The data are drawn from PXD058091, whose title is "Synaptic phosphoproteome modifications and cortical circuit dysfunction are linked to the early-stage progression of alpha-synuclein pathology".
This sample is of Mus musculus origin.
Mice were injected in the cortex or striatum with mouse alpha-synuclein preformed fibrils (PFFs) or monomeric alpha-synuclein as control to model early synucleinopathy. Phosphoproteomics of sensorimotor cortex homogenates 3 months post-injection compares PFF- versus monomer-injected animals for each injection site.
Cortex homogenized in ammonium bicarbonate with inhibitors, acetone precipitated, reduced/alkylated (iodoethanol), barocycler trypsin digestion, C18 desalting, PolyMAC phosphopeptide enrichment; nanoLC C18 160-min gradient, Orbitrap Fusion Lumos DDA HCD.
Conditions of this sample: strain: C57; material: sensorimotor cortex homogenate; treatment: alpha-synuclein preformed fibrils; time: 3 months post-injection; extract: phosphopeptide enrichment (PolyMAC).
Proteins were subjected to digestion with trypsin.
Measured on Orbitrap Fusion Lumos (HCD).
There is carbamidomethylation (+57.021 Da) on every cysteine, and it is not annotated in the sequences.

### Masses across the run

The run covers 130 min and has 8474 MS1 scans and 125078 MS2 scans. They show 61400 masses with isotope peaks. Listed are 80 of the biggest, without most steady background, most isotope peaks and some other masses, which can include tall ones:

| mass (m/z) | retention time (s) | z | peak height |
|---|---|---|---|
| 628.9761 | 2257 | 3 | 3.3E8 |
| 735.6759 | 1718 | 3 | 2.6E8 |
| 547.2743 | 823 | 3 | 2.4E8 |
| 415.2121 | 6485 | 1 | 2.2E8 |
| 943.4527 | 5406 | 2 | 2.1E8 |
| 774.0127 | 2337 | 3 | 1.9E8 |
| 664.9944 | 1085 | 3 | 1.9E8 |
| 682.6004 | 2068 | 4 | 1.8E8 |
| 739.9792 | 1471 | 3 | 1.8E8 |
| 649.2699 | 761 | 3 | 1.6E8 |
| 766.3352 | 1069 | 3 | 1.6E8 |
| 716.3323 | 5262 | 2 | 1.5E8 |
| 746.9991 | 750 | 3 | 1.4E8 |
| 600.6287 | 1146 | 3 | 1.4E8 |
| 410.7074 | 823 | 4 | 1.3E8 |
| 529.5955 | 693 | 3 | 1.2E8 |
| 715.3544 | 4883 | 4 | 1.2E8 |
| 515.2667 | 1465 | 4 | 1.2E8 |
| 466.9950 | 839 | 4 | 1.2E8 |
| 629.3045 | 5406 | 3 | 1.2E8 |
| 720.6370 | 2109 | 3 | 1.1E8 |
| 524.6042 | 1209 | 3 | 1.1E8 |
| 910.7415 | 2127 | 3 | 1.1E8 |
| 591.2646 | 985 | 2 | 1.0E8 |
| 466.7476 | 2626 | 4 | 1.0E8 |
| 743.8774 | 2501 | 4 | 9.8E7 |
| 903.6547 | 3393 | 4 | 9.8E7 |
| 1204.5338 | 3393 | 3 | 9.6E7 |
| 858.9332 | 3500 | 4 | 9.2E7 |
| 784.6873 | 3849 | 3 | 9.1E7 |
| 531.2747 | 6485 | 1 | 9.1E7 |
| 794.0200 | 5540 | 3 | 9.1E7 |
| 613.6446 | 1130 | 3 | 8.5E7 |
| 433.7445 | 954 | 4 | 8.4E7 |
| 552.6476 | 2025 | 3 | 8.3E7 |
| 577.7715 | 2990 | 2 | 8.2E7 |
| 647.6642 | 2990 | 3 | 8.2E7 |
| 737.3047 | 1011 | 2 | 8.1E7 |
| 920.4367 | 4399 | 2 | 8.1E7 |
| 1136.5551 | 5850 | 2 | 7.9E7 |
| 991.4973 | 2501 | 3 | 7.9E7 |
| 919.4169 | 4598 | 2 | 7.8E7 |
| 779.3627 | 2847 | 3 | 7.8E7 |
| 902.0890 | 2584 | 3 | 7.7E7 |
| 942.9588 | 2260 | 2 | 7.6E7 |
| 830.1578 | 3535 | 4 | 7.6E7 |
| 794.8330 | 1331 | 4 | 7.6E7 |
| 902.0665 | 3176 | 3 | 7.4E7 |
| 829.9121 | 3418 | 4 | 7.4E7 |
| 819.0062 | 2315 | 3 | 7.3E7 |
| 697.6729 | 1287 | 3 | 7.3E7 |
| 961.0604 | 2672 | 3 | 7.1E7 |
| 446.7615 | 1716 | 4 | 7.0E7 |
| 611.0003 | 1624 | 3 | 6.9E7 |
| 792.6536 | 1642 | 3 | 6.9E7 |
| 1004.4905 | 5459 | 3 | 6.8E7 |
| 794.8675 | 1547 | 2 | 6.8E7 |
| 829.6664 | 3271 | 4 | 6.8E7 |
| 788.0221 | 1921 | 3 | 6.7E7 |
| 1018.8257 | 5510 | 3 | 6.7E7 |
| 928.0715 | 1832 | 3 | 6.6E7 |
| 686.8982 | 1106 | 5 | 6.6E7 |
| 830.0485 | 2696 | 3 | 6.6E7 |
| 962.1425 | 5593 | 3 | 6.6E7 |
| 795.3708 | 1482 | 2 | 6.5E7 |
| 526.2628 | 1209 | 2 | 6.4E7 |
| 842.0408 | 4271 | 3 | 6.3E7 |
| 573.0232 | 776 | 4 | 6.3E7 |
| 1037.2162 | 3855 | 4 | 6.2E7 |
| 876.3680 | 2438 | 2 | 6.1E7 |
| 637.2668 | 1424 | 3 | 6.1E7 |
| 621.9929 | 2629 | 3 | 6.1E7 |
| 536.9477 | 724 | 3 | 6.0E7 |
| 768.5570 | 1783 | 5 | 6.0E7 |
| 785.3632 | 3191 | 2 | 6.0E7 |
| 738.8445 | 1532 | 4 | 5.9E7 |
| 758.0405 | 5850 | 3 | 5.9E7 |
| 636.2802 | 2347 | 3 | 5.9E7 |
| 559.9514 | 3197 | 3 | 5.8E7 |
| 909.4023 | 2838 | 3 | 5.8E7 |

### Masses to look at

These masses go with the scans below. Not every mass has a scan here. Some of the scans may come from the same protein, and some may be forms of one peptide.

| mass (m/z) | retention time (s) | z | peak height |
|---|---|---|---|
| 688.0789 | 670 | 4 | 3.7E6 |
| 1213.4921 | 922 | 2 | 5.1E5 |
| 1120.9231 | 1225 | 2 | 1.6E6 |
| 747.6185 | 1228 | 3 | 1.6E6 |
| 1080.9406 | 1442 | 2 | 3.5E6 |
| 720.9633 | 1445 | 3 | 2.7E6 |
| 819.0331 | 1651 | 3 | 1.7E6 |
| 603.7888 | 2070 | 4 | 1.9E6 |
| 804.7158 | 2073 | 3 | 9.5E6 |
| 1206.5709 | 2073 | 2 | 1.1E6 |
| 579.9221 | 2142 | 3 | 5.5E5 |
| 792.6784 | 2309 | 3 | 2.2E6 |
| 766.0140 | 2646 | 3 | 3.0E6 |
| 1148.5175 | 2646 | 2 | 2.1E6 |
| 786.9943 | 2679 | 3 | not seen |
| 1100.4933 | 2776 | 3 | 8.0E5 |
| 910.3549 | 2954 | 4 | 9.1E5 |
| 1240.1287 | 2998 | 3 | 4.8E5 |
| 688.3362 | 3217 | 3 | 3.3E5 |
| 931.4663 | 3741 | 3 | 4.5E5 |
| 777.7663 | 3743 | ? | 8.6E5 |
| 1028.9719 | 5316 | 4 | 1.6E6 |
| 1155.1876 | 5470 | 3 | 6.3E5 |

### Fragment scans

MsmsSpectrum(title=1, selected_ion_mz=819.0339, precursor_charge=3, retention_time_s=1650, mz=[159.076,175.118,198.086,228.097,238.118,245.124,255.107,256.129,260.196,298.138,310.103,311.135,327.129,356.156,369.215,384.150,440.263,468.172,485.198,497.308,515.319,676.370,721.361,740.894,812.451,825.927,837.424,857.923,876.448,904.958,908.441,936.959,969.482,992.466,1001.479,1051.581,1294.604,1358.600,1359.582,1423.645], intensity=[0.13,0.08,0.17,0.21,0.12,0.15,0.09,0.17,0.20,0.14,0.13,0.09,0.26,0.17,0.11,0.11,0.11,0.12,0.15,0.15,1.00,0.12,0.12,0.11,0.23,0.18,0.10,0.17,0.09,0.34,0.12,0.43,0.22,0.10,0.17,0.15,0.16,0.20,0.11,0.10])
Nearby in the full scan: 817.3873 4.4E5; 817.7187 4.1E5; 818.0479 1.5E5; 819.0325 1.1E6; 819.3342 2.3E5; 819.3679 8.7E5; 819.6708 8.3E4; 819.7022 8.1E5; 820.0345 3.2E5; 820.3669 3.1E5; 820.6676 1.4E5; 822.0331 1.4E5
What each peak is: 260.196 (y2), 515.319 (y5), 812.451 (y8), 1051.581 (y11), 676.370 (y14++), 740.894 (y15++), 857.923 (y17++), 908.441 (y18++), 936.959 (y19++), 1001.479 (y20++), 159.076 (b2), 497.308 (y5-H2O), 825.927 (y17-CH4SO++), 876.448 (y18-CH4SO++), 904.958 (y19-CH4SO++), 969.482 (y20-CH4SO++), 992.466 (y20-H2O++), 228.097 (b3-H3PO4), 356.156 (b4-H3PO4), 485.198 (b5-H3PO4), 238.118 (internal-PGT-H2O), 256.129 (internal-PGT), 298.138 (internal-PAE), 369.215 (internal-PGTL)
Likeliest peptide: TGS(ph)QEGTSM(ox)EGSRPAAPAEPGTLK, 90%; else T(ph)GSQEGTSM(ox)EGSRPAAPAEPGTLK, 10%

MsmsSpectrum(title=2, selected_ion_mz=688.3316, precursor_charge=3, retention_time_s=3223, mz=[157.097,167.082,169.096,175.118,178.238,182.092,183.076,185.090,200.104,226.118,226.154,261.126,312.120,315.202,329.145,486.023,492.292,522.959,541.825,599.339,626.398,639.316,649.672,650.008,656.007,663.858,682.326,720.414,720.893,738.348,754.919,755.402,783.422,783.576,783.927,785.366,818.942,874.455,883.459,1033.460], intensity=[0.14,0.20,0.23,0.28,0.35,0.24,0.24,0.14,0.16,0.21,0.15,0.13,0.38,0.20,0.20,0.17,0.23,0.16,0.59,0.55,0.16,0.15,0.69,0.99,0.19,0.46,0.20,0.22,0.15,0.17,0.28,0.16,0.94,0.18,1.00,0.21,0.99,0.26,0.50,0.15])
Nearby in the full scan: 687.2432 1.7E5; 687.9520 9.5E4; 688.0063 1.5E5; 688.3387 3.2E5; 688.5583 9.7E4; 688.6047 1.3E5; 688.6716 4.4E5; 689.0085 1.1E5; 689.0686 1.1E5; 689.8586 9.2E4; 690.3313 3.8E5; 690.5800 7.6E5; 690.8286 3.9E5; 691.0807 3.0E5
What each peak is: 175.118 (y1), 626.398 (y5), 492.292 (y9++), 541.825 (y10++), 599.339 (y11++), 663.858 (y12++), 200.104 (b2), 329.145 (b3), 754.919 (y14-H3PO4++), 783.422 (y15-H3PO4++), 818.942 (y16-H3PO4++), 883.459 (y17-H3PO4++), 182.092 (b2-H2O), 183.076 (b2-NH3), 312.120 (b3-NH3), 639.316 (b7-H3PO4), 682.326 (parent-H2O+++), 157.097 (internal-VG), 226.118 (internal-PQ), 783.927 (y15-H3PO4++ iso1)
Likeliest peptide: QAEAGS(ph)LEDVGSGRPQLLR, 90%

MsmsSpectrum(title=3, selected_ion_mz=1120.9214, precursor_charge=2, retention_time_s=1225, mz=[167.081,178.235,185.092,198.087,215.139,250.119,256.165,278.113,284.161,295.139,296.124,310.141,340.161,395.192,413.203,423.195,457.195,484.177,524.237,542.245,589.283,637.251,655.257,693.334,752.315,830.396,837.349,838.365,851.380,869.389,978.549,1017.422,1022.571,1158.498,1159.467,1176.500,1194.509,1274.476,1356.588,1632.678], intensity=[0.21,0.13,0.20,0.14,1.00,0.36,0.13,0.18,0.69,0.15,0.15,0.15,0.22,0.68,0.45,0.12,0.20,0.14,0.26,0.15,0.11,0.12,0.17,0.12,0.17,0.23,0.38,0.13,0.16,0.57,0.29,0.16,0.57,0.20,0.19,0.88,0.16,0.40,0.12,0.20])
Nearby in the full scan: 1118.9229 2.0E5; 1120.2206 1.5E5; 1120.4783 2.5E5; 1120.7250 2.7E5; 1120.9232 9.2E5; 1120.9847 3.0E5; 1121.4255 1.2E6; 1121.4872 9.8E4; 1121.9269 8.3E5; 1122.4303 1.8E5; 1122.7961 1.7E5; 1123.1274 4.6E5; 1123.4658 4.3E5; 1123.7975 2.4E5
What each peak is: 215.139 (y2), 1159.467 (b11), 1274.476 (b12), 284.161 (y3-H3PO4), 413.203 (y4-H3PO4), 542.245 (y5-H3PO4), 869.389 (y8-H3PO4), 340.161 (b4-H3PO4), 693.334 (b7-H3PO4), 830.396 (b8-H3PO4), 1176.500 (b12-H3PO4), 752.315 (b15-H3PO4++), 1632.678 (b16-H3PO4), 457.195 (internal-PTEE)
Likeliest peptide: AAQS(ph)PQQHSSGDPTEEES(ph)PV, 85%

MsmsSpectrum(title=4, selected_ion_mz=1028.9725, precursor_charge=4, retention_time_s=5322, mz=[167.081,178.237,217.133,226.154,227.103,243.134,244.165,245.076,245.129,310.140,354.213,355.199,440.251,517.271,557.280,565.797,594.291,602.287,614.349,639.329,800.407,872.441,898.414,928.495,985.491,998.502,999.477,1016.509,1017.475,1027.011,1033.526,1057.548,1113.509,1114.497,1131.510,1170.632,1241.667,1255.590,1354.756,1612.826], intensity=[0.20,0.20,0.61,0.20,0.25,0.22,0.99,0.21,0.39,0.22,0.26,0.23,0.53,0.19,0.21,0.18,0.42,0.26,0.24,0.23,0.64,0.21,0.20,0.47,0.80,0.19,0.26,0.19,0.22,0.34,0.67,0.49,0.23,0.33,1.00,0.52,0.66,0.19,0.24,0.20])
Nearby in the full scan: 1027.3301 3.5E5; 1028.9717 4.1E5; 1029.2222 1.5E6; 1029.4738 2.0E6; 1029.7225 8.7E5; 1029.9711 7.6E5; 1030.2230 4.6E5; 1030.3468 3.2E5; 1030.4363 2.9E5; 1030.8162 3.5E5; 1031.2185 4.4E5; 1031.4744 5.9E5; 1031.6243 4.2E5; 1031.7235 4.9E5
What each peak is: 244.165 (y2), 614.349 (y5), 800.407 (y7), 928.495 (y8), 1057.548 (y9), 1170.632 (y10), 1241.667 (y11), 1354.756 (y12), 1612.826 (y14), 872.441 (y15++), 985.491 (y17++), 1017.475 (b9), 1131.510 (b10), 226.154 (y2-H2O), 354.213 (y3-H2O), 355.199 (y3-NH3), 1027.011 (y18-H3PO4++), 440.251 (b4-H3PO4), 898.414 (b8-H2O), 1033.526 (b10-H3PO4), 1113.509 (b10-H2O), 517.271 (b10-H3PO4++), 565.797 (b11-H3PO4++), 639.329 (b12-H3PO4++), 217.133 (internal-PF-CO), 227.103 (internal-PE), 243.134 (internal-LE), 245.076 (internal-ED), 245.129 (internal-PF), 594.291 (internal-PPPSTN)
Likeliest peptide: KLES(ph)PPPSTNPFLEDETT(ph)PEMEELALEKGELEQPK, 90%

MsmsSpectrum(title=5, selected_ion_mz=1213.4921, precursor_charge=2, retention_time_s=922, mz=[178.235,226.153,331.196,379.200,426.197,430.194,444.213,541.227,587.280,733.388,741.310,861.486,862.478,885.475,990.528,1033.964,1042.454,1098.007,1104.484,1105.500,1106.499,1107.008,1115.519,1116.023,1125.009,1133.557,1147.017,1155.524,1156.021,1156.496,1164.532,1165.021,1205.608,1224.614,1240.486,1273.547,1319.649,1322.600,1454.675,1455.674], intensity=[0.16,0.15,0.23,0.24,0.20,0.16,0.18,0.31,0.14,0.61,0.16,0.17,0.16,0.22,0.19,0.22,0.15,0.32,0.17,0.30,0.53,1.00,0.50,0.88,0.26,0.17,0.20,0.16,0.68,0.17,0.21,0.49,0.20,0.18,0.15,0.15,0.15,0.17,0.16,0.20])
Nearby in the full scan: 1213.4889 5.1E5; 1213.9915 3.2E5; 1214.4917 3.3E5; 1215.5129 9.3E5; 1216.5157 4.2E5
What each peak is: 379.200 (y3), 733.388 (y6), 861.486 (y7), 990.528 (y8), 1319.649 (y11), 444.213 (b4), 426.197 (b4-H2O), 541.227 (b5-H2O), 741.310 (b7-H2O), 430.194 (internal-GKED)
Likeliest peptide: EGKEDEAS(ph)T(ph)DVDEKPKETMK, 90%

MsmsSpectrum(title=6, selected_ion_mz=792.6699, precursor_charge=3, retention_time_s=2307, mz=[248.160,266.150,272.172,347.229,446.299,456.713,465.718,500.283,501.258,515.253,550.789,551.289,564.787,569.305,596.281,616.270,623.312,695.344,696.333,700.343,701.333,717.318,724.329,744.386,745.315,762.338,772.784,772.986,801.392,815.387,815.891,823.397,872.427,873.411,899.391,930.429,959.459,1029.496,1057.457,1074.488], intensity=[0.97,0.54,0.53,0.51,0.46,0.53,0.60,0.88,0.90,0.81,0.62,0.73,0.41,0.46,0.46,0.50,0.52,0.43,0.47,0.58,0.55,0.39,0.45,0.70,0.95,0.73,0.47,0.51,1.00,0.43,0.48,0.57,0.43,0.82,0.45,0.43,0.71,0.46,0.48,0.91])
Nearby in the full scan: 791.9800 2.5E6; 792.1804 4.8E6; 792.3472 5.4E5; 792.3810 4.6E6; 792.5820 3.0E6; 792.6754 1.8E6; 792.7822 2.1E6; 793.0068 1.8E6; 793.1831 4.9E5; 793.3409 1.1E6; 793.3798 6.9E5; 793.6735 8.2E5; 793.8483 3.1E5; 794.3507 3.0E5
What each peak is: 500.283 (y4), 1057.457 (y9), 569.305 (y5-H3PO4), 700.343 (y6-H3PO4), 801.392 (y7-H3PO4), 872.427 (y8-H3PO4), 959.459 (y9-H3PO4), 1074.488 (y10-H3PO4), 596.281 (b5-H2O), 695.344 (b6-H2O), 696.333 (b6-NH3), 823.397 (b7-H2O)
Likeliest peptide: QQTQQVQS(ph)PVDSATMS(ph)PVER, 85%

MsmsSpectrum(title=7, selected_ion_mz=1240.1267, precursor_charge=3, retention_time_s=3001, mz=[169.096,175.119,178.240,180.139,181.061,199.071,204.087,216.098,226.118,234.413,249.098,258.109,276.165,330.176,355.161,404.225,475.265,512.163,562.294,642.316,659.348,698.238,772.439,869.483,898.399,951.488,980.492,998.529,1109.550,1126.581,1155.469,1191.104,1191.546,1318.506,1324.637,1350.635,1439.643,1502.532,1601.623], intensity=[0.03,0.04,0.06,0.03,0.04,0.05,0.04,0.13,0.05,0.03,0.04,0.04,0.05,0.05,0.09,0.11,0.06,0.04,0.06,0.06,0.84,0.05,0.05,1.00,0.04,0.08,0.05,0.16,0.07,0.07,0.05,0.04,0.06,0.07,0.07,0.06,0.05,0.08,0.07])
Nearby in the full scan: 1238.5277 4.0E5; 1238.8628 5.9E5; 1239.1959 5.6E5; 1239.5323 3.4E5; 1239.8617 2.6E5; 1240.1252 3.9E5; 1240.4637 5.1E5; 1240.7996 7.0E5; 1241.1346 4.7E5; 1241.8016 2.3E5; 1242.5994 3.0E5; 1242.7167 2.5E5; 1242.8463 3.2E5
What each peak is: 175.119 (y1), 276.165 (y2), 404.225 (y4), 475.265 (y5), 562.294 (y6), 659.348 (y7), 330.176 (y7++), 772.439 (y8), 869.483 (y9), 998.529 (y10), 1126.581 (y11), 216.098 (b2), 1155.469 (b10), 1318.506 (b11), 642.316 (y7-NH3), 1109.550 (y11-NH3), 1324.637 (y13-H3PO4), 199.071 (b2-NH3), 1601.623 (b14-H3PO4), 258.109 (internal-QE), 355.161 (internal-QEP)
Likeliest peptide: SQSELDDQHDYDS(ph)VAS(ph)DEDT(ph)DQEPLPSAGATR, 45%; else SQS(ph)ELDDQHDYDSVAS(ph)DEDT(ph)DQEPLPSAGATR, 10%; else SQS(ph)ELDDQHDYDS(ph)VASDEDT(ph)DQEPLPSAGATR, 5%

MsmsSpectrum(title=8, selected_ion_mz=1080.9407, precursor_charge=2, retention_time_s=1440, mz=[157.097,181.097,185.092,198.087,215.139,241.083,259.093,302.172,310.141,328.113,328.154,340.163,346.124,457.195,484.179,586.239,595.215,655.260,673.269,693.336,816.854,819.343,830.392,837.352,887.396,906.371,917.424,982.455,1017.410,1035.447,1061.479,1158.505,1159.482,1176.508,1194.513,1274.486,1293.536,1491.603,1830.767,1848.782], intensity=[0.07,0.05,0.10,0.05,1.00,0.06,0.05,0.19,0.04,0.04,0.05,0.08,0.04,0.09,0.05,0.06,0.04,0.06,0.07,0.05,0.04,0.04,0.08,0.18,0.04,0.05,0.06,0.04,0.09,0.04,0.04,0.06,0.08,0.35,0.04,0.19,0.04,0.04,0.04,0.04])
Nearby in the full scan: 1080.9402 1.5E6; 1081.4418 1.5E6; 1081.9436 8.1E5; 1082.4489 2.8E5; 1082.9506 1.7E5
What each peak is: 215.139 (y2), 302.172 (y3), 887.396 (y8), 1274.486 (b12), 340.163 (b4-H3PO4), 693.336 (b7-H3PO4), 830.392 (b8-H3PO4), 917.424 (b9-H3PO4), 1061.479 (b11-H3PO4), 1176.508 (b12-H3PO4), 816.854 (b16-H3PO4++), 1848.782 (b18-H3PO4), 157.097 (internal-SP-CO), 185.092 (internal-SP), 241.083 (internal-EE-H2O), 259.093 (internal-EE), 328.113 (internal-EES-H2O), 346.124 (internal-EES), 457.195 (internal-PTEE), 586.239 (internal-PTEEE), 673.269 (internal-PTEEES)
Likeliest peptide: AAQS(ph)PQQHSSGDPTEEESPV, 90%

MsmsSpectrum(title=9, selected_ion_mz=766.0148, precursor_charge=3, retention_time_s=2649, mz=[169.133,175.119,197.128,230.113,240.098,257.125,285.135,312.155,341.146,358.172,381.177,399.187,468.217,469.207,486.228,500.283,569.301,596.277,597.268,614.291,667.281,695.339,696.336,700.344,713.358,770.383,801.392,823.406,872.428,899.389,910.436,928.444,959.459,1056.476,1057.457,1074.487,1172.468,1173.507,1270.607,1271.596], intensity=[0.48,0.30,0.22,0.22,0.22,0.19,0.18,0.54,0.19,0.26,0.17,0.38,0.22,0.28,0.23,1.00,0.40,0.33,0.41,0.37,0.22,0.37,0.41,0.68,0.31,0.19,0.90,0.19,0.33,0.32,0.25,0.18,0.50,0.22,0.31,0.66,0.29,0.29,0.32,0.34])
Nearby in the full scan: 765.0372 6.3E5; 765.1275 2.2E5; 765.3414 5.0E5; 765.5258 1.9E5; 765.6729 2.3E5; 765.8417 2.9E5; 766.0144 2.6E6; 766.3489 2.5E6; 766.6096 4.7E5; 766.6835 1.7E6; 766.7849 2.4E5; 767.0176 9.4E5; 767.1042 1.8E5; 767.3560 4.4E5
What each peak is: 175.119 (y1), 500.283 (y4), 667.281 (y5), 1172.468 (y10), 257.125 (b2), 358.172 (b3), 486.228 (b4), 614.291 (b5), 713.358 (b6), 928.444 (b8), 569.301 (y5-H3PO4), 700.344 (y6-H3PO4), 801.392 (y7-H3PO4), 872.428 (y8-H3PO4), 959.459 (y9-H3PO4), 1074.487 (y10-H3PO4), 1270.607 (y12-H3PO4), 240.098 (b2-NH3), 341.146 (b3-NH3), 468.217 (b4-H2O), 469.207 (b4-NH3), 596.277 (b5-H2O), 597.268 (b5-NH3), 695.339 (b6-H2O), 696.336 (b6-NH3), 823.406 (b7-H2O), 910.436 (b8-H2O), 169.133 (internal-PV-CO), 197.128 (internal-PV), 230.113 (internal-QT), 312.155 (internal-PVD), 399.187 (internal-SPVD)
Likeliest peptide: QQTQQVQSPVDSATMS(ph)PVER, 99%

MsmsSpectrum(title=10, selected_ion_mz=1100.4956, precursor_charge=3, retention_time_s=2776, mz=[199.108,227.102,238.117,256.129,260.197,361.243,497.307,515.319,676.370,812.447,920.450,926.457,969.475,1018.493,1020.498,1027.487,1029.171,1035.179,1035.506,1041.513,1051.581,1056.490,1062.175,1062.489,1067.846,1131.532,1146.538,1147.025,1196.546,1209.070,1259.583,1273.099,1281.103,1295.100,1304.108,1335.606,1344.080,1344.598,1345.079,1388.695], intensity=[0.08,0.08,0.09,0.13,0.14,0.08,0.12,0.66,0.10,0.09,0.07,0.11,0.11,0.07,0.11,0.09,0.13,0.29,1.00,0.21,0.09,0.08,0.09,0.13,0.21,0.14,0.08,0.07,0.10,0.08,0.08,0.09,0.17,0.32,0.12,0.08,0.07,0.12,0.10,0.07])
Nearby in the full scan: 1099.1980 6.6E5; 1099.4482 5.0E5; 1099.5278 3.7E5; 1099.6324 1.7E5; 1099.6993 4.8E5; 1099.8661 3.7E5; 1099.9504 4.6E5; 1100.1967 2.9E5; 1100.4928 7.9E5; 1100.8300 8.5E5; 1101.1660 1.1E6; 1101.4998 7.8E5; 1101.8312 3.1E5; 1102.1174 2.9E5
What each peak is: nothing assigned
Likeliest peptide: not identified

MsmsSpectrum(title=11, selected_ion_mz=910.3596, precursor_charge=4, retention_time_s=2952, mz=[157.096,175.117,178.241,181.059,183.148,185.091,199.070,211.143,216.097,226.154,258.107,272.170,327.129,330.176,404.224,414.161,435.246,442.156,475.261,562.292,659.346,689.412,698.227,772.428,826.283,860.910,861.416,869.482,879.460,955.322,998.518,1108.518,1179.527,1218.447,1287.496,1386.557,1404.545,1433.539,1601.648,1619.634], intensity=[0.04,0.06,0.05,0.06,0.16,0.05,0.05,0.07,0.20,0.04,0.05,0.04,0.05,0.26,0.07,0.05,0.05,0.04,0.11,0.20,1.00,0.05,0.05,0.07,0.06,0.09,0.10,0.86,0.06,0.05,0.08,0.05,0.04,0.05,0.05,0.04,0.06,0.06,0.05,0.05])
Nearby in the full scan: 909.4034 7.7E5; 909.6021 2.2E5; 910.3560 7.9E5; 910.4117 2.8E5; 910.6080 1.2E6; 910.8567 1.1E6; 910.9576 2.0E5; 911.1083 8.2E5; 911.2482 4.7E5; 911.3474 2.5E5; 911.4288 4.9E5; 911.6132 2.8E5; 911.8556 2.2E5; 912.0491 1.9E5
What each peak is: 175.117 (y1), 404.224 (y4), 475.261 (y5), 562.292 (y6), 659.346 (y7), 330.176 (y7++), 772.428 (y8), 869.482 (y9), 435.246 (y9++), 998.518 (y10), 216.097 (b2), 1433.539 (b12), 1619.634 (b14), 199.070 (b2-NH3), 414.161 (b4-H2O), 157.096 (internal-PS-CO), 183.148 (internal-PL-CO), 185.091 (internal-PS), 211.143 (internal-PL), 258.107 (internal-QE)
Likeliest peptide: SQSELDDQHDYDSVAS(ph)DEDT(ph)DQEPLPSAGATR, 45%; else SQSELDDQHDYDS(ph)VAS(ph)DEDTDQEPLPSAGATR, 25%; else SQSELDDQHDYDS(ph)VASDEDT(ph)DQEPLPSAGATR, 10%

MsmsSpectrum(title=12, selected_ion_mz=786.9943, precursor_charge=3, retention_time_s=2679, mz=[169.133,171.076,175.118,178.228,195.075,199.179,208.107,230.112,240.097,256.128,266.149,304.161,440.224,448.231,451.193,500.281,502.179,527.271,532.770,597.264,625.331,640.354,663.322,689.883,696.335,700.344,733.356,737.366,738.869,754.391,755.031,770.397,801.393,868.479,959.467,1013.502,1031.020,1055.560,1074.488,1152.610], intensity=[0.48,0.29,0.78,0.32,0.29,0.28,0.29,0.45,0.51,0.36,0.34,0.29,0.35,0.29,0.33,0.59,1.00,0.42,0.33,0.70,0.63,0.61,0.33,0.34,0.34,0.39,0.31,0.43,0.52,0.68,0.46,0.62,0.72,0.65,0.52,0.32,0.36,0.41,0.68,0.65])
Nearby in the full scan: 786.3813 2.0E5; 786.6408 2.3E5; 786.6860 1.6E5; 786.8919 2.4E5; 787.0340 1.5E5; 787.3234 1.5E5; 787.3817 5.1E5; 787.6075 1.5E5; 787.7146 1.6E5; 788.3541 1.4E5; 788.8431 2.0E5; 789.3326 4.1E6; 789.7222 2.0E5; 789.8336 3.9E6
What each peak is: 175.118 (y1), 304.161 (y2), 500.281 (y4), 240.097 (b2), 597.264 (b5), 696.335 (b6), 700.344 (y6-H3PO4), 801.393 (y7-H3PO4), 959.467 (y9-H3PO4), 1074.488 (y10-H3PO4), 451.193 (b4-H2O)
Likeliest peptide: (pyro)-QQTQQVQS(ph)PVDSATMS(ph)PVER, 98%

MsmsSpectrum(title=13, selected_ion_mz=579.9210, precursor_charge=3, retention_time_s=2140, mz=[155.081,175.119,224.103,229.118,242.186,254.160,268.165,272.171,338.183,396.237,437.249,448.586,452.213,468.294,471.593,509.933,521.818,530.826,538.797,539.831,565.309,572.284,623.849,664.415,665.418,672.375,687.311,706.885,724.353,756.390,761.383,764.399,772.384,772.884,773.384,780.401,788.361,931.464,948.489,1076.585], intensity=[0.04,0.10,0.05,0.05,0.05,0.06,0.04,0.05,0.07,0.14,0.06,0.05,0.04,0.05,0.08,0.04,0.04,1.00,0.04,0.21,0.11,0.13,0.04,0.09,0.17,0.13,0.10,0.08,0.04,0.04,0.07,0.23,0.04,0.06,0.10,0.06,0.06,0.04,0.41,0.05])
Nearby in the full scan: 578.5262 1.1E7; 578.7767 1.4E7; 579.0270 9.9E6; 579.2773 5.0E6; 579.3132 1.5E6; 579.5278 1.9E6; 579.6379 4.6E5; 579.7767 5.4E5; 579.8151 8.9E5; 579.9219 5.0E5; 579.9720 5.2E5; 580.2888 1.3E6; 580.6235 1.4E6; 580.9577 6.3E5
What each peak is: 175.119 (y1), 572.284 (y4), 687.311 (y5), 788.361 (y6), 242.186 (b2)
Likeliest peptide: LKS(ph)PSQDNTDSYFR, 65%; else LKSPS(ph)QDNTDSYFR, 15%; else LKSPSQDNT(ph)DSYFR, 10%

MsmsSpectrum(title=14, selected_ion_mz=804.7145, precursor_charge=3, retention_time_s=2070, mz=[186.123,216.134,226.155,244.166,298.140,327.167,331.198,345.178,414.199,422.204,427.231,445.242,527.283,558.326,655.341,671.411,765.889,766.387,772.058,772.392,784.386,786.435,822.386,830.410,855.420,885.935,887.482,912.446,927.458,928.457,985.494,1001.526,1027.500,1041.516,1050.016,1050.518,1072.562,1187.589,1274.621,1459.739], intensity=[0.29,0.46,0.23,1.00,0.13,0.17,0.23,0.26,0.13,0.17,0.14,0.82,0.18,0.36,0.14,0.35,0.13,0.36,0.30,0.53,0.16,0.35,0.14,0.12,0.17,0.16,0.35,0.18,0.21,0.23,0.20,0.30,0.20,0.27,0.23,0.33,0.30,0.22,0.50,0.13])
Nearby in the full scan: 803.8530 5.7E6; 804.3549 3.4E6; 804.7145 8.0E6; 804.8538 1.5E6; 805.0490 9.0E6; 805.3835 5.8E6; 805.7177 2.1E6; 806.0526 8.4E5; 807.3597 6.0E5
What each peak is: 244.166 (y2), 331.198 (y3), 445.242 (y5), 558.326 (y6), 671.411 (y7), 786.435 (y8), 887.482 (y9), 1001.526 (y10), 1072.562 (y11), 1187.589 (y12), 1274.621 (y13), 1459.739 (y15), 765.889 (y16++), 830.410 (y17++), 216.134 (b2), 345.178 (b3), 226.155 (y2-H2O), 427.231 (y5-H2O), 885.935 (y18-NH3++), 985.494 (y20-H3PO4++), 1050.016 (y21-H3PO4++), 327.167 (b3-H2O), 414.199 (b4-H3PO4), 527.283 (b5-H3PO4), 655.341 (b6-H3PO4), 784.386 (b7-H3PO4), 855.420 (b8-H3PO4), 912.446 (b9-H3PO4), 822.386 (b16-H3PO4++), 772.058 (parent-H3PO4+++), 186.123 (internal-GK), 772.392 (parent-H3PO4+++ iso1), 1050.518 (y21-H3PO4++ iso1)
Likeliest peptide: SKES(ph)LQEAGKSDANTDLIGGSPK, 99%

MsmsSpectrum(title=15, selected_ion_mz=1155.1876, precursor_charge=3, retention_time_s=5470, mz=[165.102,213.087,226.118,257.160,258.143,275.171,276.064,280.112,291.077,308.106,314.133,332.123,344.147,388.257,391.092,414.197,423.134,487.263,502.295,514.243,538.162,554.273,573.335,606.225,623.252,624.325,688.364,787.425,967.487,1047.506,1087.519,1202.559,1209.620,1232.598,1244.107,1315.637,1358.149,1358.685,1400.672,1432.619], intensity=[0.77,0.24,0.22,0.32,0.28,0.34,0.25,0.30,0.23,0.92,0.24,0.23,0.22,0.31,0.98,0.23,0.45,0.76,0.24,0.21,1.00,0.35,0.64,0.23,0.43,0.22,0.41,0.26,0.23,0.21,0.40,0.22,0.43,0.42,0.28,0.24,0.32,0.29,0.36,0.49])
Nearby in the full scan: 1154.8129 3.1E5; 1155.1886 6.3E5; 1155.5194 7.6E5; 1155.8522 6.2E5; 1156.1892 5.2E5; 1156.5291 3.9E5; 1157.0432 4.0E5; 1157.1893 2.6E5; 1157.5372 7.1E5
What each peak is: 275.171 (y2), 388.257 (y3), 502.295 (y4), 573.335 (y5), 688.364 (y6), 787.425 (y7), 1047.506 (y9), 1232.598 (y11), 1400.672 (y13), 308.106 (b2), 423.134 (b3), 538.162 (b4), 1432.619 (b11), 257.160 (y2-H2O), 258.143 (y2-NH3), 967.487 (y20-H3PO4++), 1244.107 (y24-H3PO4++), 1358.149 (y26-H3PO4++), 280.112 (a2), 226.118 (internal-PAG), 276.064 (internal-CD), 344.147 (internal-DDI), 391.092 (internal-CDD), 414.197 (internal-DANL), 554.273 (internal-SYFR)
Likeliest peptide: FCDDILDSYFRPGPGGVS(ph)PAGQEMVDANLQK, 95%

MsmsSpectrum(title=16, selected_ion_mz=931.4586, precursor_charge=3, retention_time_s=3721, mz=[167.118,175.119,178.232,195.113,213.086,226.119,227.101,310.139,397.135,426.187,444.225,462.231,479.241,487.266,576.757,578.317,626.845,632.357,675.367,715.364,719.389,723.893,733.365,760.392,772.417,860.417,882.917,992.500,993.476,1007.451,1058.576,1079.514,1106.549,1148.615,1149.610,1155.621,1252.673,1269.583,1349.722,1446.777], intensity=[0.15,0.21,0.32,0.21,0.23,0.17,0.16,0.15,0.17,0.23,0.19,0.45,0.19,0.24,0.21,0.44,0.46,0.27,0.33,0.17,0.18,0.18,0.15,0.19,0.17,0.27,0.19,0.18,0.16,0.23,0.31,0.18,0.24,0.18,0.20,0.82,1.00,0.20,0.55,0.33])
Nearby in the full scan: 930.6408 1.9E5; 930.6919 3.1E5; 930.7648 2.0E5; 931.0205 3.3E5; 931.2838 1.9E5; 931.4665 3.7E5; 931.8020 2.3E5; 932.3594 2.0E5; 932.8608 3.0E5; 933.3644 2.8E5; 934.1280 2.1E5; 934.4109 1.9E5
What each peak is: 632.357 (y6), 719.389 (y7), 1058.576 (y10), 1155.621 (y11), 578.317 (y11++), 1252.673 (y12), 626.845 (y12++), 1349.722 (y13), 675.367 (y13++), 1446.777 (y14), 723.893 (y14++), 772.417 (y15++), 1148.615 (y23-H3PO4++), 213.086 (b2-H2O), 310.139 (b3-H2O), 860.417 (b9-H3PO4), 167.118 (internal-PP-CO), 195.113 (internal-PP), 227.101 (internal-PE)
Likeliest peptide: ETPAPPPST(ph)PPPPPPPPPEISPSTSLK, 45%; else ETPAPPPS(ph)TPPPPPPPPPEISPSTSLK, 25%; else ET(ph)PAPPPSTPPPPPPPPPEISPSTSLK, 20%

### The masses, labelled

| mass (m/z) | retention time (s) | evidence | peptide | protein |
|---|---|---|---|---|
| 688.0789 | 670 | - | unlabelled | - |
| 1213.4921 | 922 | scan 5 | EGKEDEAS(ph)T(ph)DVDEKPKETMK | Slc16a1 |
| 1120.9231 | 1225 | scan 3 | AAQS(ph)PQQHSSGDPTEEES(ph)PV | Slc16a1 |
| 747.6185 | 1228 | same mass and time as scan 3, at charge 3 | AAQS(ph)PQQHSSGDPTEEES(ph)PV | Slc16a1 |
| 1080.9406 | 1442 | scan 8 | AAQS(ph)PQQHSSGDPTEEESPV | Slc16a1 |
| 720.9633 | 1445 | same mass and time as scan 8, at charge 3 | AAQS(ph)PQQHSSGDPTEEESPV | Slc16a1 |
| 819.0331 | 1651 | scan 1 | TGS(ph)QEGTSM(ox)EGSRPAAPAEPGTLK (site uncertain) | Hid1 |
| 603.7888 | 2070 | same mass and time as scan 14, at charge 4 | SKES(ph)LQEAGKSDANTDLIGGSPK | Slc16a1 |
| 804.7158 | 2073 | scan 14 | SKES(ph)LQEAGKSDANTDLIGGSPK | Slc16a1 |
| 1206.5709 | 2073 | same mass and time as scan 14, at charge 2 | SKES(ph)LQEAGKSDANTDLIGGSPK | Slc16a1 |
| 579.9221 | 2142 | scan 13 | LKS(ph)PSQDNTDSYFR (site uncertain) | Rasal2 |
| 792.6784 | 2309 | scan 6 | QQTQQVQS(ph)PVDSATMS(ph)PVER | Rasal2 |
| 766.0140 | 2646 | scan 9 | QQTQQVQSPVDSATMS(ph)PVER | Rasal2 |
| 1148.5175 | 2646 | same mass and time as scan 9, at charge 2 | QQTQQVQSPVDSATMS(ph)PVER | Rasal2 |
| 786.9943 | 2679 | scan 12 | (pyro)-QQTQQVQS(ph)PVDSATMS(ph)PVER | Rasal2 |
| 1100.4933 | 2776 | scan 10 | unlabelled | - |
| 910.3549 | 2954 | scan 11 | SQSELDDQHDYDSVAS(ph)DEDT(ph)DQEPLPSAGATR (only a guess) | Git1, if the peptide is right |
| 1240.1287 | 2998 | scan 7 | SQSELDDQHDYDS(ph)VAS(ph)DEDT(ph)DQEPLPSAGATR (only a guess) | Git1, if the peptide is right |
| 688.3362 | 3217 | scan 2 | QAEAGS(ph)LEDVGSGRPQLLR | Kank4 |
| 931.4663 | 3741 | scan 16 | ETPAPPPST(ph)PPPPPPPPPEISPSTSLK (site uncertain) | Kank4 |
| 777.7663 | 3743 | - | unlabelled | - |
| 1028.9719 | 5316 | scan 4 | KLES(ph)PPPSTNPFLEDETT(ph)PEMEELALEKGELEQPK | Vps53 |
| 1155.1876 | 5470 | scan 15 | FCDDILDSYFRPGPGGVS(ph)PAGQEMVDANLQK | Mtx3 |

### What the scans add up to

- Scans 2 and 16: 2 peptides of KN motif and ankyrin repeat domain-containing protein 4 (Kank4, Q6P9J5). These scans cover residues 139-157 and 631-657 of its 1016 residues.
- Scans 3, 5, 8 and 14: 3 peptides of Monocarboxylate transporter 1 (Slc16a1, P53986). These scans cover residues 210-232 and 454-493 of its 493 residues.
- Scans 6, 9, 12 and 13: 2 peptides of RAS protein activator like 2 (Rasal2, E9PW37). These scans cover residues 808-821 and 1086-1105 of its 1286 residues.